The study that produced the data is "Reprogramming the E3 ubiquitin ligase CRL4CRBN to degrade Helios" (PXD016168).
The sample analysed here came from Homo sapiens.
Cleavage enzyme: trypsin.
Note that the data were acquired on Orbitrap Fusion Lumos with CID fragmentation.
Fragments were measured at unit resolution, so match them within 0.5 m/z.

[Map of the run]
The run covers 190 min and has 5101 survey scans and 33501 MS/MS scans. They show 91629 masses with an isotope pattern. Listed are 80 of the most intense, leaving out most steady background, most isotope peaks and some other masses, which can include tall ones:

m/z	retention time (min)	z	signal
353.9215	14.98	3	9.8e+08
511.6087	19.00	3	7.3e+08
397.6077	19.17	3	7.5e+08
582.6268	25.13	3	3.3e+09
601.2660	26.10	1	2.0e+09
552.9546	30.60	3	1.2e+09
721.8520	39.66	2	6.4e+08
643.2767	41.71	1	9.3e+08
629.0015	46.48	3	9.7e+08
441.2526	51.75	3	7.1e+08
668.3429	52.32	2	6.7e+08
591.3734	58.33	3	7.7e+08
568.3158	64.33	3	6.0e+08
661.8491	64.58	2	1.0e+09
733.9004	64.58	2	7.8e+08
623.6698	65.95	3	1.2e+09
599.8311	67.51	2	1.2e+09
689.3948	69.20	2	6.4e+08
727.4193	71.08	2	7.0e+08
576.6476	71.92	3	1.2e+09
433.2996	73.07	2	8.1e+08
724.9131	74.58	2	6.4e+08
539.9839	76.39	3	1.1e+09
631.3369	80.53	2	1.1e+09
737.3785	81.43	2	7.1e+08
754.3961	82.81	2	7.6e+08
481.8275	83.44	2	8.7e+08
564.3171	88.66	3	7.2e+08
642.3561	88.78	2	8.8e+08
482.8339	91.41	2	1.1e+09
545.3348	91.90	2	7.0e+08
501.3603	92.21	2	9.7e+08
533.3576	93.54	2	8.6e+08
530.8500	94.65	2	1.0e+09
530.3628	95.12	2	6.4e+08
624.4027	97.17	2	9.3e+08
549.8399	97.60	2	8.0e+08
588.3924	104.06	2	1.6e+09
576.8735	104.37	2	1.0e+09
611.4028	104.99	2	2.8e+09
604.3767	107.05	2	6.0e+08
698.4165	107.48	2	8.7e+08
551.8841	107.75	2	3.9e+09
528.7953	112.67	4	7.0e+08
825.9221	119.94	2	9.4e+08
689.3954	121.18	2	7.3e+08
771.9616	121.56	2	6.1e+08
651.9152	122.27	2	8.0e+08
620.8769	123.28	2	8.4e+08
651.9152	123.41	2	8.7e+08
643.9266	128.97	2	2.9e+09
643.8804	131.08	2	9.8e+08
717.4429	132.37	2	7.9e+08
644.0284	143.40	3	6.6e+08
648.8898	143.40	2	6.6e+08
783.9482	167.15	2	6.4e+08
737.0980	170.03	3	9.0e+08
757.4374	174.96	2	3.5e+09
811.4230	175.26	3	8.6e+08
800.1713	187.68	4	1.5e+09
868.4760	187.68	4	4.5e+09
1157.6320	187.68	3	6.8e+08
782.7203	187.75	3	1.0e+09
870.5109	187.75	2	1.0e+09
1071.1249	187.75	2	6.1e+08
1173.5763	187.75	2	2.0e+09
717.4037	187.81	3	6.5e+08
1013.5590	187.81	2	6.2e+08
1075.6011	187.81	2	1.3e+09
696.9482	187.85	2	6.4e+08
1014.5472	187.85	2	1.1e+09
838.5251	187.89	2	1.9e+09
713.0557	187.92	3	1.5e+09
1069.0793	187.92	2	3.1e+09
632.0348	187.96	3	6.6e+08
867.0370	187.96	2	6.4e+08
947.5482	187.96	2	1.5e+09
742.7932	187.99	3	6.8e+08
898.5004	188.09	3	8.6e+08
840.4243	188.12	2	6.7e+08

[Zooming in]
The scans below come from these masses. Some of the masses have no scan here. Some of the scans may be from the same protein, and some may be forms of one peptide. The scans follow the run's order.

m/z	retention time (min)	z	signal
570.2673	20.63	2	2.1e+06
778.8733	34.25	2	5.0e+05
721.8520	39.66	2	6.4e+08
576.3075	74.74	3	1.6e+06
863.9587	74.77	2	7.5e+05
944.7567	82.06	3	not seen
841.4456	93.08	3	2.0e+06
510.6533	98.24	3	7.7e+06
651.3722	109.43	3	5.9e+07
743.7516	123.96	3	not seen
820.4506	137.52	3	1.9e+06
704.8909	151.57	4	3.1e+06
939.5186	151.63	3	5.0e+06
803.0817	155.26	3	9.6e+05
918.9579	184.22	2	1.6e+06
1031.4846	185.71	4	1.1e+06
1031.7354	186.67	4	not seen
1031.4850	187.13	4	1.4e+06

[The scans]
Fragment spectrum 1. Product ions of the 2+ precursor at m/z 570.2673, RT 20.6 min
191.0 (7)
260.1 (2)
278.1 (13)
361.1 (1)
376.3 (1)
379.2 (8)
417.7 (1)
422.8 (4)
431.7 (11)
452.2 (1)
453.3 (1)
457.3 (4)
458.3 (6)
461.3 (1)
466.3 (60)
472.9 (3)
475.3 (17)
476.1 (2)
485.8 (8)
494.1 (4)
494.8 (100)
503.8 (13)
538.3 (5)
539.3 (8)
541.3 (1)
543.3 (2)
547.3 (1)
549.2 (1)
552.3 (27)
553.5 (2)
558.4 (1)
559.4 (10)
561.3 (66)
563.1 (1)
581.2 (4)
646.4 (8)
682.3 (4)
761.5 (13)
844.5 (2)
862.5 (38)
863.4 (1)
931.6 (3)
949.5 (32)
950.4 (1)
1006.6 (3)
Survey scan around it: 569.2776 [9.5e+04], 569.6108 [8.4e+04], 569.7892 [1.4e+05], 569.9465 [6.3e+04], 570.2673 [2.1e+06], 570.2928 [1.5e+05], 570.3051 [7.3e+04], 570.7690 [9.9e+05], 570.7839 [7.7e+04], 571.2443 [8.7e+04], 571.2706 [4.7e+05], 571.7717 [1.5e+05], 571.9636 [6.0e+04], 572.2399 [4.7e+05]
Peptide candidates:
1) [TMT6plex]-DITSDTSGD (confident)
Labelled peaks: precursor-H2O^2+ = 561.3 | b6 = 862.5 | b7 = 949.5 | b5 = 761.5 | y3 = 278.1 | b3 = 559.4 | y4 = 379.2 | b4 = 646.4 | y2 = 191.0 | b2 = 458.3 | y7 = 682.3 | y5 = 494.1 | y6 = 581.2 | b7-H2O = 931.6 | b8 = 1006.6 | b6-H2O = 844.5 | b6 M+1 = 863.4 | b7 M+1 = 950.4

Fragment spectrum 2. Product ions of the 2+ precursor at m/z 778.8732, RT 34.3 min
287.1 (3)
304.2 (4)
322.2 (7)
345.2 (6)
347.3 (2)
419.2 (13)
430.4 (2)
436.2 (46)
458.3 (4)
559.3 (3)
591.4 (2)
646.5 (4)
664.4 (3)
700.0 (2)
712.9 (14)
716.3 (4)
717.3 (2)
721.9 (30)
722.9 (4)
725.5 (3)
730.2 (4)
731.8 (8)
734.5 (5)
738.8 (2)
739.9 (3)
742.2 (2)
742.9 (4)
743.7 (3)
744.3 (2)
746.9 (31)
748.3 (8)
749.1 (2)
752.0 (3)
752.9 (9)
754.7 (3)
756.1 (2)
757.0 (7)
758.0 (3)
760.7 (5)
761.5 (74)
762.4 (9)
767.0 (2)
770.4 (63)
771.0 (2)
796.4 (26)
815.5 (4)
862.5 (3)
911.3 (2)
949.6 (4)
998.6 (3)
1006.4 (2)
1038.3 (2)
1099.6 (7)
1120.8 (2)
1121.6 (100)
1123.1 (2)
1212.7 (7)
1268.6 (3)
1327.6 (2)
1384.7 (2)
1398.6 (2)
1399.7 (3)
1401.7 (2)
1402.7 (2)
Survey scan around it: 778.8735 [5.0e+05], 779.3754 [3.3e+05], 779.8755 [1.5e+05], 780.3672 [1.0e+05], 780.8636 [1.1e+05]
Compared with scan 1, this peptide measures about 417.21 Da heavier. Shared peaks include that scan's b2, b3, b4, b5, b6 and b7. Moved by the same mass: that scan's y4 to 796.4 (y7 here), y5 to 911.3 (y8 here), y6 to 998.6 (y9 here), y7 to 1099.6 (y10 here).
Peptide candidates:
1) [TMT6plex]-DITSDTSGDFRN (confident)
Labelled peaks: b9 = 1121.6 | b5 = 761.5 | precursor-H2O^2+ = 770.4 | y3 = 436.2 | y7 = 796.4 | b11^2+ = 712.9 | y3-NH3 = 419.2 | b5 M+1 = 762.4 | y11 = 1212.7 | y10 = 1099.6 | b1 = 345.2 | b2 = 458.3 | b7 = 949.6 | b4 = 646.5 | b3 = 559.3 | b6 = 862.5 | y9 = 998.6 | b10 = 1268.6 | y8 = 911.3 | a2 = 430.4

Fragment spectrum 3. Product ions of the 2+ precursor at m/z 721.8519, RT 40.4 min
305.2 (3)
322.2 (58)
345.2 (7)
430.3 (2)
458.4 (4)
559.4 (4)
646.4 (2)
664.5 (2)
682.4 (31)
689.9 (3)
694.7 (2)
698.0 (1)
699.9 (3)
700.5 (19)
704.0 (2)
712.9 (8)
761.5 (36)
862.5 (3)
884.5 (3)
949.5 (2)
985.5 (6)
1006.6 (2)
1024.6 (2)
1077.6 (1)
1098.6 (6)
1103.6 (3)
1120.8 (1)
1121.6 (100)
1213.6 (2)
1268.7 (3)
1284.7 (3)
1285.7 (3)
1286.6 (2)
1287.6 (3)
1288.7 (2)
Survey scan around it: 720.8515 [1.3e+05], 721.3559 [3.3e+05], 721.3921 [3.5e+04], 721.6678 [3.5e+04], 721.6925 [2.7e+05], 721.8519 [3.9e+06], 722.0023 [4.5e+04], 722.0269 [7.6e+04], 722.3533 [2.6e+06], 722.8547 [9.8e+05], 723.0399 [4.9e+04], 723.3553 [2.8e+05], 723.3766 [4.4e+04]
Relative to scan 2, the neutral mass is about 114.04 Da lighter. Shared peaks include that scan's b2, b3, b4, b5, b6, b7, b9 and b10. Shifted by that mass: that scan's y3 to 322.2 (y2 here), y7 to 682.4 (y6 here), y9 to 884.5 (y8 here), y10 to 985.5 (y9 here), y11 to 1098.6 (y10 here).
Peptide candidates:
1) [TMT6plex]-DITSDTSGDFR (confident)
Labelled peaks: b9 = 1121.6 | y2 = 322.2 | b5 = 761.5 | y6 = 682.4 | precursor-H2O^2+ = 712.9 | b1 = 345.2 | y9 = 985.5 | y10 = 1098.6 | b2 = 458.4 | b3 = 559.4 | y2-NH3 = 305.2 | b9-H2O = 1103.6 | y8 = 884.5 | b6 = 862.5 | b10 = 1268.7 | b4 = 646.4 | b7 = 949.5 | b8 = 1006.6 | a2 = 430.3 | y6-H2O = 664.5

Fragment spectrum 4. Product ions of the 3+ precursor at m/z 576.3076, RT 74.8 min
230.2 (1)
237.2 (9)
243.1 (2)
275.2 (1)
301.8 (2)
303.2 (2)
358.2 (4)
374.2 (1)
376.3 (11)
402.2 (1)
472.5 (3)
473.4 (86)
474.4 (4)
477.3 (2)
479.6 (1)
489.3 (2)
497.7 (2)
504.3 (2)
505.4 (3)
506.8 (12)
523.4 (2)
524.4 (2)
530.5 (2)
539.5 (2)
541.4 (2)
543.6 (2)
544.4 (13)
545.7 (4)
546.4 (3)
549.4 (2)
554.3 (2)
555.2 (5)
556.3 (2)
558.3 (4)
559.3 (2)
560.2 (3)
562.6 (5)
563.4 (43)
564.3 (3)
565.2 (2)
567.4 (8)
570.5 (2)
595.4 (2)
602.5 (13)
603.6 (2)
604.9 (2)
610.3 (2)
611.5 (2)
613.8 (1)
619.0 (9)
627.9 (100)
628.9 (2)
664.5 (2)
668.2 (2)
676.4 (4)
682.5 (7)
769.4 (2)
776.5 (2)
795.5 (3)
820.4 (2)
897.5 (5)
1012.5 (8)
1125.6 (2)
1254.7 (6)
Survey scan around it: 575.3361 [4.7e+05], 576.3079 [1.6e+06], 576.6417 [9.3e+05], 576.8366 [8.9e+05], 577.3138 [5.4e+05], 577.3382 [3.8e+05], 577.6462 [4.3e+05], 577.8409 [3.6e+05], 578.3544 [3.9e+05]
Peptide candidates:
1) [TMT6plex]-FM[Oxidation]SASQDLEPK[TMT6plex] (confident)
Labelled peaks: b9^2+ = 627.9 | y2 = 473.4 | b8^2+ = 563.4 | y3 or y9^2+ = 602.5 | b7^2+ = 506.8 | y1 = 376.3 | y2^2+ = 237.2 | b9-H2O^2+ = 619.0 | b7 = 1012.5 | b4 = 682.5 | b9 = 1254.7 | b6 = 897.5 | y2 M+1 = 474.4 | y7^2+ = 523.4 | b5 = 769.4 | b8 = 1125.6

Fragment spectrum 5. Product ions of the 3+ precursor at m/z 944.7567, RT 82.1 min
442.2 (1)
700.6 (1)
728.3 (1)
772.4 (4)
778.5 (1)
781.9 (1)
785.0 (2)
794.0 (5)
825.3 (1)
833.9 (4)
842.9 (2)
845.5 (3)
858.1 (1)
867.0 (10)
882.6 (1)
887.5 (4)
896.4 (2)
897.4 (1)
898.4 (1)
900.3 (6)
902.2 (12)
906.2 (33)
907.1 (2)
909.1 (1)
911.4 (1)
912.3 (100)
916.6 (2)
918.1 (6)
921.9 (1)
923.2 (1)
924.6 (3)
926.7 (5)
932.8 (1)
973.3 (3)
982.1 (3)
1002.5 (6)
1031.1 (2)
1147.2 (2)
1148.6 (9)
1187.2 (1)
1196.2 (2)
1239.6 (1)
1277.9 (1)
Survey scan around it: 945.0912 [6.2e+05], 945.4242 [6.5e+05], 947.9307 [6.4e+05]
Peptide candidates:
1) [TMT6plex]-QFSIQAEDEREST[Phospho]DDESNPLGR (tentative)
2) [TMT6plex]-QFSIQAEDERES[Phospho]TDDESNPLGR (tentative)
The fragments leave the site open.
Labelled peaks, taking the likeliest candidate: precursor-H3PO4^3+ = 912.3 | b13-H3PO4^2+ = 867.0 | b8 = 1148.6 | y15^2+ = 900.3 | y9 = 1002.5 | y14-H3PO4^2+ = 794.0 | y7 = 772.4 | y14-H2O^2+ = 833.9 | b14-H3PO4^2+ = 924.6 | b15-H3PO4^2+ = 982.1

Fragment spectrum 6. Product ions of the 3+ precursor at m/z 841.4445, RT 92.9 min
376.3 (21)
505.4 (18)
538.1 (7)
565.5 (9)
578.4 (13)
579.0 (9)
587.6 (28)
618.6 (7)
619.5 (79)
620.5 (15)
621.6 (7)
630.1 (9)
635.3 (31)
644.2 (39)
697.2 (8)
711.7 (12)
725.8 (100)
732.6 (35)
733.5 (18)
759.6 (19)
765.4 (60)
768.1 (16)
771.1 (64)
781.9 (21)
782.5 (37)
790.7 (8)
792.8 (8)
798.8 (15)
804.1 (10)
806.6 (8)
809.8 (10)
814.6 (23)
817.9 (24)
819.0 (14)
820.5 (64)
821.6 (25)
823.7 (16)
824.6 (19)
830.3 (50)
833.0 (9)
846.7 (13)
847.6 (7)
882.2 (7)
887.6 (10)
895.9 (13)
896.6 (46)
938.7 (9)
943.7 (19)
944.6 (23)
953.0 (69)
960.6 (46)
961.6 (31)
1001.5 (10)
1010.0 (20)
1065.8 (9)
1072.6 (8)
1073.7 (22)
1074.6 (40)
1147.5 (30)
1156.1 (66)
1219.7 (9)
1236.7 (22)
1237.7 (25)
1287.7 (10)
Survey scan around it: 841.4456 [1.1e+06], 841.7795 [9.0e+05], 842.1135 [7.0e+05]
Peptide candidates: no reliable match

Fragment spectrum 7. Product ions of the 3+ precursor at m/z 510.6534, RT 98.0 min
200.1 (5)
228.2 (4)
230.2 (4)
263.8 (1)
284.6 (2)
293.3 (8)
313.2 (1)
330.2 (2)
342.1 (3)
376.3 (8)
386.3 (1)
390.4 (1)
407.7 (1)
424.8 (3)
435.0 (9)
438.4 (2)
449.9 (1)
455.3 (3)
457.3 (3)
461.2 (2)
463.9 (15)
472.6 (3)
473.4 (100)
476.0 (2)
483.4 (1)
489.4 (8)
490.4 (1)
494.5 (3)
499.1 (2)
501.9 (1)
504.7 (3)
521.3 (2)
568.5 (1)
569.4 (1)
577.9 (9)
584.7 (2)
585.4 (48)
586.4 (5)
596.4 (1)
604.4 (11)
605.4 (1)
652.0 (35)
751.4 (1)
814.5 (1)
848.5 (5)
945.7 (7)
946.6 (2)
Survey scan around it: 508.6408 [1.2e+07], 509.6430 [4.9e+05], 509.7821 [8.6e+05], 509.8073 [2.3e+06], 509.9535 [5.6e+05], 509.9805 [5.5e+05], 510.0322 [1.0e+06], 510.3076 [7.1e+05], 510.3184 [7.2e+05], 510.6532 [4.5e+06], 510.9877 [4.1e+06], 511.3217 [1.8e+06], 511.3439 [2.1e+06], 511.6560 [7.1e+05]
Peptide candidates:
1) NIK[TMT6plex]PPFDLK[TMT6plex] (confident)
Labelled peaks: y6^2+ = 473.4 | b3 = 585.4 | y7^2+ = 652.0 | b6^2+ = 463.9 | y3 = 604.4 | b8^2+ = 577.9 | y7^3+ = 435.0 | b3^2+ = 293.3 | y2 = 489.4 | y6 = 945.7 | a2 = 200.1 | y5 = 848.5 | b2 = 228.2 | precursor-H2O^3+ = 504.7 | y5^2+ = 424.8 | y6 M+1 = 946.6 | y2 M+1 = 490.4 | y3 M+1 = 605.4

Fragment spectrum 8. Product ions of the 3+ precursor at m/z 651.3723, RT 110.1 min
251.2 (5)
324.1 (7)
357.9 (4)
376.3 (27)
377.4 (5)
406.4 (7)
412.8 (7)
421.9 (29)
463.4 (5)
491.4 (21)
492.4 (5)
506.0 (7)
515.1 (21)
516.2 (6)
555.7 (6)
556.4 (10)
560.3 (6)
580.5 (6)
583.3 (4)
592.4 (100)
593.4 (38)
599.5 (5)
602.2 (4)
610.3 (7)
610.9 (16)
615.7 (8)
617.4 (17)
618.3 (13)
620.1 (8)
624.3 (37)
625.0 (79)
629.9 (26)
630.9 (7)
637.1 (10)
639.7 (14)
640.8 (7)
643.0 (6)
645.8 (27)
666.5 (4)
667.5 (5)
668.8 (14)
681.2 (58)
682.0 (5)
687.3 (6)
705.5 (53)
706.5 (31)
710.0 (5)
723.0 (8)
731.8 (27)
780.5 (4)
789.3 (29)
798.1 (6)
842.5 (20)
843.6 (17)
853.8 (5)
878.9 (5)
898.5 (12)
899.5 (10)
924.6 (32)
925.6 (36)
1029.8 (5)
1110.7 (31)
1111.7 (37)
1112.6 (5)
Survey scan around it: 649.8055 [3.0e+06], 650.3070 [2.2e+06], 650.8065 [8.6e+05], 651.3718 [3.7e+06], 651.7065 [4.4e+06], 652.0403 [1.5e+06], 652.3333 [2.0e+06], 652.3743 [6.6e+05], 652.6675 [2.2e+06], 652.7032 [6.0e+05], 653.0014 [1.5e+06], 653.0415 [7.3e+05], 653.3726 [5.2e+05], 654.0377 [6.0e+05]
Peptide candidates:
1) [TMT6plex]-QGTTPPIWHLTDK[TMT6plex] (confident)
Labelled peaks: y3 = 592.4 | b10^2+ = 681.2 | y4 = 705.5 | y3 M+1 = 593.4 | b9^2+ = 624.3 | b7 = 924.6 | b8 = 1110.7 | y4 M+1 = 706.5 | y5^2+ = 421.9 | precursor-H2O^3+ = 645.8 | y1 = 376.3 | b11^2+ = 731.8 | y2 = 491.4 | y6^2+ = 515.1 | y5 = 842.5 | b4 = 617.4 | y8-H2O^2+ = 610.9 | y9^2+ = 668.8 | y8^2+ = 620.1 | b6^2+ = 406.4 | y12^2+ = 798.1 | b4-H2O = 599.5 | y1 M+1 = 377.4 | y2 M+1 = 492.4 | y10-H2O^2+ = 710.0

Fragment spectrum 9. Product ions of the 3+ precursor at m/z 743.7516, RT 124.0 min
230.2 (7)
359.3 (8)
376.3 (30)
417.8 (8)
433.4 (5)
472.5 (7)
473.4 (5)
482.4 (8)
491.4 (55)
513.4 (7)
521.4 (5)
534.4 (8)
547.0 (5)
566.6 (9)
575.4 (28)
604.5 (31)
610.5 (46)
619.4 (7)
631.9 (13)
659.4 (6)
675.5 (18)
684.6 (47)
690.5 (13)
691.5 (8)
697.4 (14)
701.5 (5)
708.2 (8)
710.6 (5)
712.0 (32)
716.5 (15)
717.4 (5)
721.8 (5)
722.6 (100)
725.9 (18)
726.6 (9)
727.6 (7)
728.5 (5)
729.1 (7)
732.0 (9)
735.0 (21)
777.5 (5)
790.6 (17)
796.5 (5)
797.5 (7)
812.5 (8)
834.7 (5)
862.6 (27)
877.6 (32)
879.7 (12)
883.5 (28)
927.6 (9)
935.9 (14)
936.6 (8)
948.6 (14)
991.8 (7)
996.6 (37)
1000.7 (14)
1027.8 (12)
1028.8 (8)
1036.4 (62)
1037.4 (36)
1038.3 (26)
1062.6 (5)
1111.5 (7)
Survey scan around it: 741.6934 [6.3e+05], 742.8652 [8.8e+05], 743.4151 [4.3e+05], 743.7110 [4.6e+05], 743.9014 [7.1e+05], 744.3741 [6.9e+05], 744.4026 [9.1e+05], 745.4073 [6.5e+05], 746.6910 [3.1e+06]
Peptide candidates:
1) [TMT6plex]-EIFQDFQEETK[TMT6plex]K[TMT6plex] (confident)
Labelled peaks: y7^2+ = 684.6 | y1 = 376.3 | b5 = 862.6 | y7-H2O^2+ = 675.5 | y2-NH3 = 716.5 | y11^2+ = 935.9 | y10^2+ = 879.7 | y3^2+ = 417.8 | b1 or y1-NH3 = 359.3 | y4^2+ = 482.4 | b2 = 472.5 | b3 = 619.4 | y2-NH3 M+1 = 717.4 | y5^2+ = 547.0 | y3 = 834.7

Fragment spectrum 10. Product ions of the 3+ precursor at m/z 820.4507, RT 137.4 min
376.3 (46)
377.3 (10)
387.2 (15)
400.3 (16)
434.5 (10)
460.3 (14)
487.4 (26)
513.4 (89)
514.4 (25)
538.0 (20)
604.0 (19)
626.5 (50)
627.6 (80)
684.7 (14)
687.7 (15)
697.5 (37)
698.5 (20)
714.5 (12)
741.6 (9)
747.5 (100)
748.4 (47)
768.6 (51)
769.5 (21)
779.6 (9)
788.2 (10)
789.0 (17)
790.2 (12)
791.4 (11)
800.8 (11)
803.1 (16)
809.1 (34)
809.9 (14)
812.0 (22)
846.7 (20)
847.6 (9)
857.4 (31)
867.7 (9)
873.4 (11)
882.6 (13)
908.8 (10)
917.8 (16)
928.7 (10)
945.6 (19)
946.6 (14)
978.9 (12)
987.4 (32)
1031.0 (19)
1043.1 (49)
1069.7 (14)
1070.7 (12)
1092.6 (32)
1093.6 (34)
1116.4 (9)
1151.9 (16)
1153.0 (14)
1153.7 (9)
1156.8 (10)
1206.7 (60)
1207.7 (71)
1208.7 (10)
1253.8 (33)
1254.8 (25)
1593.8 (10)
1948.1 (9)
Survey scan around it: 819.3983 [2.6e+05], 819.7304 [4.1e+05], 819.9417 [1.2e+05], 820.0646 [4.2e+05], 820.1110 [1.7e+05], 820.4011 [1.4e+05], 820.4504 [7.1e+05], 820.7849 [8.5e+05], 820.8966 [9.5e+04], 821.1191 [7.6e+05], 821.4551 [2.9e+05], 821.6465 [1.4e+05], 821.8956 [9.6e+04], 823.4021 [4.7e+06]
Peptide candidates:
1) [TMT6plex]-AVSPYPTFNPSSDVAALHK[TMT6plex] (confident)
Labelled peaks: b5 = 747.5 | y2 = 513.4 | y10^2+ = 627.6 | b9 = 1206.7 | y5 = 768.6 | y3 = 626.5 | b5 M+1 = 748.4 | y1 = 376.3 | y4 = 697.5 | y10 = 1253.8 | b8 = 1092.6 | y16^2+ = 987.4 | y14^2+ = 857.4 | b3 = 487.4 | y10 M+1 = 1254.8 | y2 M+1 = 514.4 | y5 M+1 = 769.5 | y4 M+1 = 698.5 | b14^2+ = 846.7 | y17^2+ = 1031.0 | b9^2+ = 604.0 | b7 = 945.6 | b16^2+ = 917.8 | b2 = 400.3 | y17^3+ = 687.7 | y8 = 1069.7 | y11^2+ = 684.7 | b7 M+1 = 946.6 | y1 M+1 = 377.3 | y9 = 1156.8 | y6^2+ = 434.5 | b13-H2O^2+ = 788.2 | b16-H2O^2+ = 908.8 | y6 = 867.7

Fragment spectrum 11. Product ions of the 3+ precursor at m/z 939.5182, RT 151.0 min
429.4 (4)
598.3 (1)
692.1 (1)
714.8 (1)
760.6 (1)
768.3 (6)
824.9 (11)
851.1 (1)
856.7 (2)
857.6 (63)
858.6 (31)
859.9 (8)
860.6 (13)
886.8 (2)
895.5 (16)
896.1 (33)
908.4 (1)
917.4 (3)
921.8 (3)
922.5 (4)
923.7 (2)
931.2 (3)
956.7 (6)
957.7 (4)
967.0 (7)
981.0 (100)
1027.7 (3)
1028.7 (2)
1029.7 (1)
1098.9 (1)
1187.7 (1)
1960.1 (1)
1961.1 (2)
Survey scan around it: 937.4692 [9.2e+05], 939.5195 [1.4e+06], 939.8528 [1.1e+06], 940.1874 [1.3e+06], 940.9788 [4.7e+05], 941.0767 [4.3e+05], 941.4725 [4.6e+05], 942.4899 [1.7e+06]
Peptide candidates:
1) [TMT6plex]-HC[Carbamidomethyl]APSGTPTGPEILAAAVPPSSLK[TMT6plex] (fairly confident)
Labelled peaks: b18^2+ = 981.0 | y6 = 857.6 | y6 M+1 = 858.6 | b16^2+ = 895.5 | b14^2+ = 824.9 | b15^2+ = 859.9 | b13^2+ = 768.3 | y7 = 956.7 | y6^2+ = 429.4 | y7 M+1 = 957.7 | b17^2+ = 931.2 | y8 = 1027.7 | y8 M+1 = 1028.7 | b18 M+1 = 1961.1 | b18 = 1960.1 | y5 = 760.6 | b3 = 598.3

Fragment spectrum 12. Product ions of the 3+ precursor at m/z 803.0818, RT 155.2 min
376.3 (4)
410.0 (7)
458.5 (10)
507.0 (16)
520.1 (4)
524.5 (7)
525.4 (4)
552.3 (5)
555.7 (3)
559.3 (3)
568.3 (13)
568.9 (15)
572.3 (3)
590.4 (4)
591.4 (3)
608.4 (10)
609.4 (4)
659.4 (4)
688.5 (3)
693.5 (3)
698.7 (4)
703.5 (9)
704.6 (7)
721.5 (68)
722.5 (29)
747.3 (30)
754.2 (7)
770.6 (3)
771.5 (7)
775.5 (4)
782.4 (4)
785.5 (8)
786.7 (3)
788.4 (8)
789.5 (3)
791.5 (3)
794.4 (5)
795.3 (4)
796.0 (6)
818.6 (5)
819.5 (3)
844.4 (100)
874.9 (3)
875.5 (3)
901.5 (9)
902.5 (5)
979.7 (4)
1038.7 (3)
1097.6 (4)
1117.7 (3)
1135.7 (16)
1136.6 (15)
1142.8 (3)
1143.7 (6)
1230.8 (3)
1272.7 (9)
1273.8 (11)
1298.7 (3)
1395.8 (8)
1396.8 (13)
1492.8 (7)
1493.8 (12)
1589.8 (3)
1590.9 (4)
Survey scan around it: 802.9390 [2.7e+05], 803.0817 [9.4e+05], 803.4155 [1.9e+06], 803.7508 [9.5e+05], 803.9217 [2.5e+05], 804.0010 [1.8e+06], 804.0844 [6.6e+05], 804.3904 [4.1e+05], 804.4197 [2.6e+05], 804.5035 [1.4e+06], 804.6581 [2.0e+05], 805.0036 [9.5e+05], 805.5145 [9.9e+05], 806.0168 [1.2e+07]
Peptide candidates:
1) [TMT6plex]-NYTLPPPPYPHLESSYFR (confident)
Labelled peaks: y14^2+ = 844.4 | b4 = 721.5 | y12^2+ = 747.3 | b4 M+1 = 722.5 | y9 = 1135.7 | b7^2+ = 507.0 | y9 M+1 = 1136.6 | y9^2+ = 568.3 | b3 = 608.4 | b6^2+ = 458.5 | b4-H2O = 703.5 | b9 = 1272.7 | y7 = 901.5 | y11 = 1395.8 | y6 = 788.4 | y12 = 1492.8 | b11^2+ = 754.2 | b5 = 818.6 | y7 M+1 = 902.5 | b3 M+1 = 609.4 | y5 = 659.4 | b3-H2O = 590.4 | a4 = 693.5 | y4 = 572.3 | y6 M+1 = 789.5 | y8 = 1038.7 | y10 = 1298.7 | y13 = 1589.8

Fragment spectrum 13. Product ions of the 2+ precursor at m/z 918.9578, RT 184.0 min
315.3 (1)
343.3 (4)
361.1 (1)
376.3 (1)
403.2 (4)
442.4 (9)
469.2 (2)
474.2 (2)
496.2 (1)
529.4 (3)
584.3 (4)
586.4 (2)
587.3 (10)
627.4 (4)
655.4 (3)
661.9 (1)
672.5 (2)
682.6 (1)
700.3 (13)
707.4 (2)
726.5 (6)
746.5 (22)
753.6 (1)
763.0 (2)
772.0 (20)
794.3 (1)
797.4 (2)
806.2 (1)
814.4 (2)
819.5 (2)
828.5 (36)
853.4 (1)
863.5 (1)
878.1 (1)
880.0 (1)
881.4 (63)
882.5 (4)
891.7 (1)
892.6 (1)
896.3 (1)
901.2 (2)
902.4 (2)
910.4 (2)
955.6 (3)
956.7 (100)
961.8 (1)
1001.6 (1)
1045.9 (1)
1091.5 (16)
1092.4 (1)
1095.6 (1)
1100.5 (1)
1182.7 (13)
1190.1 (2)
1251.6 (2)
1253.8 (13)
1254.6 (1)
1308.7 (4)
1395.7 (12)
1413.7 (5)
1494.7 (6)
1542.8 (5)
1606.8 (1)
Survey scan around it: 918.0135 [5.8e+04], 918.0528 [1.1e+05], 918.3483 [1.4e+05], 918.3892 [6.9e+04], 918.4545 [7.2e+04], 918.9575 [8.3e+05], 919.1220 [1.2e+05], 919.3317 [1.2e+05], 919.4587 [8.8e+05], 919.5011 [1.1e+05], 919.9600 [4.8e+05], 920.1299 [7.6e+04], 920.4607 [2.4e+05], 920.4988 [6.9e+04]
Peptide candidates:
1) [TMT6plex]-IVSGC[Carbamidomethyl]PLPEAC[Carbamidomethyl]ELY (confident)
Labelled peaks: b7 = 956.7 | y7 = 881.4 | b5 = 746.5 | y9 = 1091.5 | b10 = 1253.8 | b9 = 1182.7 | y12 = 1395.7 | b2 = 442.4 | y13 = 1494.7 | b12 = 1542.8 | b11 = 1413.7 | b1 = 343.3 | y4 = 584.3 | y11 = 1308.7 | y7 M+1 = 882.5 | y5 = 655.4 | b3 = 529.4 | b4 = 586.4 | y10 = 1251.6 | y9 M+1 = 1092.4 | b10 M+1 = 1254.6

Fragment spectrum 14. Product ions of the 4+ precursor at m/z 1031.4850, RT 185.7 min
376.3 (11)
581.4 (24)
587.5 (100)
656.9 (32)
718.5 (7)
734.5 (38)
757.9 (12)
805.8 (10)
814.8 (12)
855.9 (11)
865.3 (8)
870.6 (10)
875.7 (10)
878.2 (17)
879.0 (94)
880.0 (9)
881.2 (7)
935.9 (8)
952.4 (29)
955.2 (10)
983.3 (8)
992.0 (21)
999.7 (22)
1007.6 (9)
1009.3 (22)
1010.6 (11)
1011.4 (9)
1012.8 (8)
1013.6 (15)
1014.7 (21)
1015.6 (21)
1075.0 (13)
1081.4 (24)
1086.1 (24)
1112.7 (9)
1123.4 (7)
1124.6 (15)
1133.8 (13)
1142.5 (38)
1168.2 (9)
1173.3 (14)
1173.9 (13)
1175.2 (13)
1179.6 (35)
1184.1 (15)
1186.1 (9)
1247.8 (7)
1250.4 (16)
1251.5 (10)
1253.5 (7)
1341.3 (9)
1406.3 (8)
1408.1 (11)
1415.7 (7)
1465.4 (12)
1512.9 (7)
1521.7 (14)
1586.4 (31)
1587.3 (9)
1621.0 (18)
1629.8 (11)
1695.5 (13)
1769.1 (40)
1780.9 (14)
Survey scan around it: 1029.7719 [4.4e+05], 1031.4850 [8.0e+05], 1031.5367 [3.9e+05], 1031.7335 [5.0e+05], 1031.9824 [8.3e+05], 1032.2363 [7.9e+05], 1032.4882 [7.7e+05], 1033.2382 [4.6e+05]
Peptide candidates:
1) [TMT6plex]-ALHGEATNSMASDNQPEGMISESLDNLESMM[Oxidation]PNK[TMT6plex] (leaning)
2) [TMT6plex]-ALHGEATNSMASDNQPEGMISESLDNLESM[Oxidation]MPNK[TMT6plex] (doubtful)
The fragments leave the site open.
Labelled peaks, taking the likeliest candidate: y3 = 587.5 | b15^2+ = 879.0 | b31^2+ = 1769.1 | y4 = 734.5 | b20^2+ = 1142.5 | b11^2+ = 656.9 | b28^2+ = 1586.4 | y6 = 952.4 | y7 = 1081.4 | b19^2+ = 1086.1 | b17^2+ = 992.0 | b29-H2O^2+ = 1621.0 | b22^2+ = 1250.4 | y19^2+ = 1184.1 | b27^2+ = 1521.7 | b30^2+ = 1695.5 | b20-H2O^2+ = 1133.8 | y19-H2O^2+ = 1175.2 | b26^2+ = 1465.4 | b14^2+ = 814.8 | b13^2+ = 757.9 | y1 = 376.3 | b29^2+ = 1629.8 | b25^2+ = 1408.1 | b21^2+ = 1186.1 | y5 = 865.3 | y23^2+ = 1406.3 | b27-H2O^2+ = 1512.9

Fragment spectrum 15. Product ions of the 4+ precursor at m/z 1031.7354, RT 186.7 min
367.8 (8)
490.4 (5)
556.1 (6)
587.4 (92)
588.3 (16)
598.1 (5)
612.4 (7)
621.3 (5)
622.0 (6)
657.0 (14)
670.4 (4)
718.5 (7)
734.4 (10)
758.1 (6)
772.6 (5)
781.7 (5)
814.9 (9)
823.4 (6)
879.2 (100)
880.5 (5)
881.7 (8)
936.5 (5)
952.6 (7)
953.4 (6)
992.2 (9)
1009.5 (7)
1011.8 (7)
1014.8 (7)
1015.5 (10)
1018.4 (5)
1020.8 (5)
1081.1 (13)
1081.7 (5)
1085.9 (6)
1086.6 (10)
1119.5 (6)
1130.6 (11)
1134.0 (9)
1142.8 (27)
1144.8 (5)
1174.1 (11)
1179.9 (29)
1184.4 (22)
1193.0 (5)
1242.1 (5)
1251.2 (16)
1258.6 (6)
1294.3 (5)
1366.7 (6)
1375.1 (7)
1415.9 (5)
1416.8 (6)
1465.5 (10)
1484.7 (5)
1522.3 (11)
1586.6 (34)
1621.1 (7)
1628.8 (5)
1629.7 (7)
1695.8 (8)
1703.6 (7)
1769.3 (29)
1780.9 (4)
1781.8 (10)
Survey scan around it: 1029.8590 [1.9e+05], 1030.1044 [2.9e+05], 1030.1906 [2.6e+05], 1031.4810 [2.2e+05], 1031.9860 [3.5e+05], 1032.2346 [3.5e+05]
Peptide candidates:
1) [TMT6plex]-ALHGEATNSMASDNQPEGMISESLDNLESMM[Oxidation]PNK[TMT6plex] selected as M+1 (tentative)
2) [TMT6plex]-ALHGEATNSMASDNQPEGMISESLDNLESM[Oxidation]MPNK[TMT6plex] selected as M+1 (doubtful)
3) [TMT6plex]-ALHGEATNSMASDNQPEGMISESLDN[Deamidated]LESM[Oxidation]MPNK[TMT6plex] (doubtful)
Labelled peaks, taking the likeliest candidate: b15^2+ = 879.2 | y3 = 587.4 | b28^2+ = 1586.6 | b20^2+ = 1142.8 | y19^2+ = 1184.4 | y3 M+1 = 588.3 | b11^2+ = 657.0 | b26^2+ = 1465.5 | y4 = 734.4 | b20-NH3^2+ or b20-H2O^2+ = 1134.0 | b17^2+ = 992.2 | b14^2+ = 814.9 | y4^2+ = 367.8 | y6 = 952.6 | b29^2+ = 1629.7 | b9^2+ = 556.1 | b19^2+ = 1085.9 | b13^2+ = 758.1 | y8^2+ = 598.1 | b14 = 1628.8 | y7 = 1081.7 | b23^2+ = 1294.3 | y2 = 490.4 | b18^2+ = 1020.8 | b10^2+ = 621.3

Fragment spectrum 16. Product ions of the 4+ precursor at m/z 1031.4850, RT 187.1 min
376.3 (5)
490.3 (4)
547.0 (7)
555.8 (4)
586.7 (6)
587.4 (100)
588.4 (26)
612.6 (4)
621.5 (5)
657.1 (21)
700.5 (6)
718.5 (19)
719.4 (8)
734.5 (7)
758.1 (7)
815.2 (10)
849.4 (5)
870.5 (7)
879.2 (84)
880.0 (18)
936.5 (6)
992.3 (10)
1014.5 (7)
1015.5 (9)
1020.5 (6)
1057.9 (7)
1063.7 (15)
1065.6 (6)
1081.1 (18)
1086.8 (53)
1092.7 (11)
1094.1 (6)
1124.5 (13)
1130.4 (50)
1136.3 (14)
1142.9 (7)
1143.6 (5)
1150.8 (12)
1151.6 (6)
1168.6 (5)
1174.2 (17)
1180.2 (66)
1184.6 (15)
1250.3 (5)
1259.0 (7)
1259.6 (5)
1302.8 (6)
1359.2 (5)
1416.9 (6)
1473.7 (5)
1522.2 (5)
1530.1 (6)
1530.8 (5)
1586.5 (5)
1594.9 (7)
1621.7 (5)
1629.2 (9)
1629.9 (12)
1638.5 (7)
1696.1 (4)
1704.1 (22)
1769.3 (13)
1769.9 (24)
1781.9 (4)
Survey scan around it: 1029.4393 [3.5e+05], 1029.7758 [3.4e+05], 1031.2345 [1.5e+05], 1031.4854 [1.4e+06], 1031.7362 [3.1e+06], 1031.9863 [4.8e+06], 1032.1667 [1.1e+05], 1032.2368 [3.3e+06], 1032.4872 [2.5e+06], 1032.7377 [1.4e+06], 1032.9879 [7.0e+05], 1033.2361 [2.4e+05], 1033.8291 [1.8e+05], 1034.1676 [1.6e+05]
Peptide candidates:
1) [TMT6plex]-ALHGEATNSMASDNQPEGM[Oxidation]ISESLDNLESMMPNK[TMT6plex] (fairly confident)
Labelled peaks: y3 = 587.4 | b15^2+ = 879.2 | y3 M+1 = 588.4 | b11^2+ = 657.1 | y4 = 718.5 | b31^2+ = 1769.3 | b20^2+ = 1150.8 | b9-H2O = 1092.7 | b17^2+ = 992.3 | b14^2+ = 815.2 | b29-H2O^2+ or b29-NH3^2+ = 1629.2 | b13^2+ = 758.1 | b19^2+ = 1094.1 | b18^2+ = 1020.5 | y6 = 936.5 | b27^2+ = 1530.1 | y7 = 1065.6 | y1 = 376.3 | b10^2+ = 621.5 | y5 = 849.4 | y2 = 490.3 | b9^2+ = 555.8

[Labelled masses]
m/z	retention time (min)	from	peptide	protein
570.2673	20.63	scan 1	[TMT6plex]-DITSDTSGD	ANXA1
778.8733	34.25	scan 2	[TMT6plex]-DITSDTSGDFRN	ANXA1
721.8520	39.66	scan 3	[TMT6plex]-DITSDTSGDFR	ANXA1
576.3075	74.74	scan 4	[TMT6plex]-FM[Oxidation]SASQDLEPK[TMT6plex]	FYB1
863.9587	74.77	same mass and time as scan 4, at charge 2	[TMT6plex]-FM[Oxidation]SASQDLEPK[TMT6plex]	FYB1
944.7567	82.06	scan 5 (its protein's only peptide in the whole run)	[TMT6plex]-QFSIQAEDEREST[Phospho]DDESNPLGR (site uncertain)	TRIP12 (rests on one peptide)
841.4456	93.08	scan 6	not assigned	-
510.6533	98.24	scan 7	NIK[TMT6plex]PPFDLK[TMT6plex]	FYB1
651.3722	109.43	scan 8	[TMT6plex]-QGTTPPIWHLTDK[TMT6plex]	ADAR
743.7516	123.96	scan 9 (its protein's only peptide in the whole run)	[TMT6plex]-EIFQDFQEETK[TMT6plex]K[TMT6plex]	LARP1B (rests on one peptide)
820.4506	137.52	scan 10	[TMT6plex]-AVSPYPTFNPSSDVAALHK[TMT6plex]	ANXA1
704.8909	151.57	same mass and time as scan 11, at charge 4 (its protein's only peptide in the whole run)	[TMT6plex]-HC[Carbamidomethyl]APSGTPTGPEILAAAVPPSSLK[TMT6plex]	FSAF1 (rests on one peptide)
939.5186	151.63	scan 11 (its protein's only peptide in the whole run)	[TMT6plex]-HC[Carbamidomethyl]APSGTPTGPEILAAAVPPSSLK[TMT6plex]	FSAF1 (rests on one peptide)
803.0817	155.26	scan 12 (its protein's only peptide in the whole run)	[TMT6plex]-NYTLPPPPYPHLESSYFR	PRDM4 (rests on one peptide)
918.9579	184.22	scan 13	[TMT6plex]-IVSGC[Carbamidomethyl]PLPEAC[Carbamidomethyl]ELY	NAT10
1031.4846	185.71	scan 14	[TMT6plex]-ALHGEATNSMASDNQPEGMISESLDNLESMM[Oxidation]PNK[TMT6plex] (site uncertain)	ADAR
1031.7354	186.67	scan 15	[TMT6plex]-ALHGEATNSMASDNQPEGMISESLDNLESMM[Oxidation]PNK[TMT6plex] selected as M+1 (modification uncertain)	ADAR
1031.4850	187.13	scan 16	[TMT6plex]-ALHGEATNSMASDNQPEGM[Oxidation]ISESLDNLESMMPNK[TMT6plex]	ADAR

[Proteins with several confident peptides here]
- Scans 1, 2, 3 and 10: 4 peptides of Annexin A1 (ANXA1, P04083). These scans cover residues 35-53 and 167-178 of its 346 residues.
- Scans 4 and 7: 2 peptides of FYN-binding protein 1 (FYB1, O15117). These scans cover residues 180-190 and 423-431 of its 783 residues.
- Scans 8, 14, 15 and 16: 2 peptides of Double-stranded RNA-specific adenosine deaminase (ADAR, P55265). These scans cover residues 346-358 and 679-712 of its 1226 residues.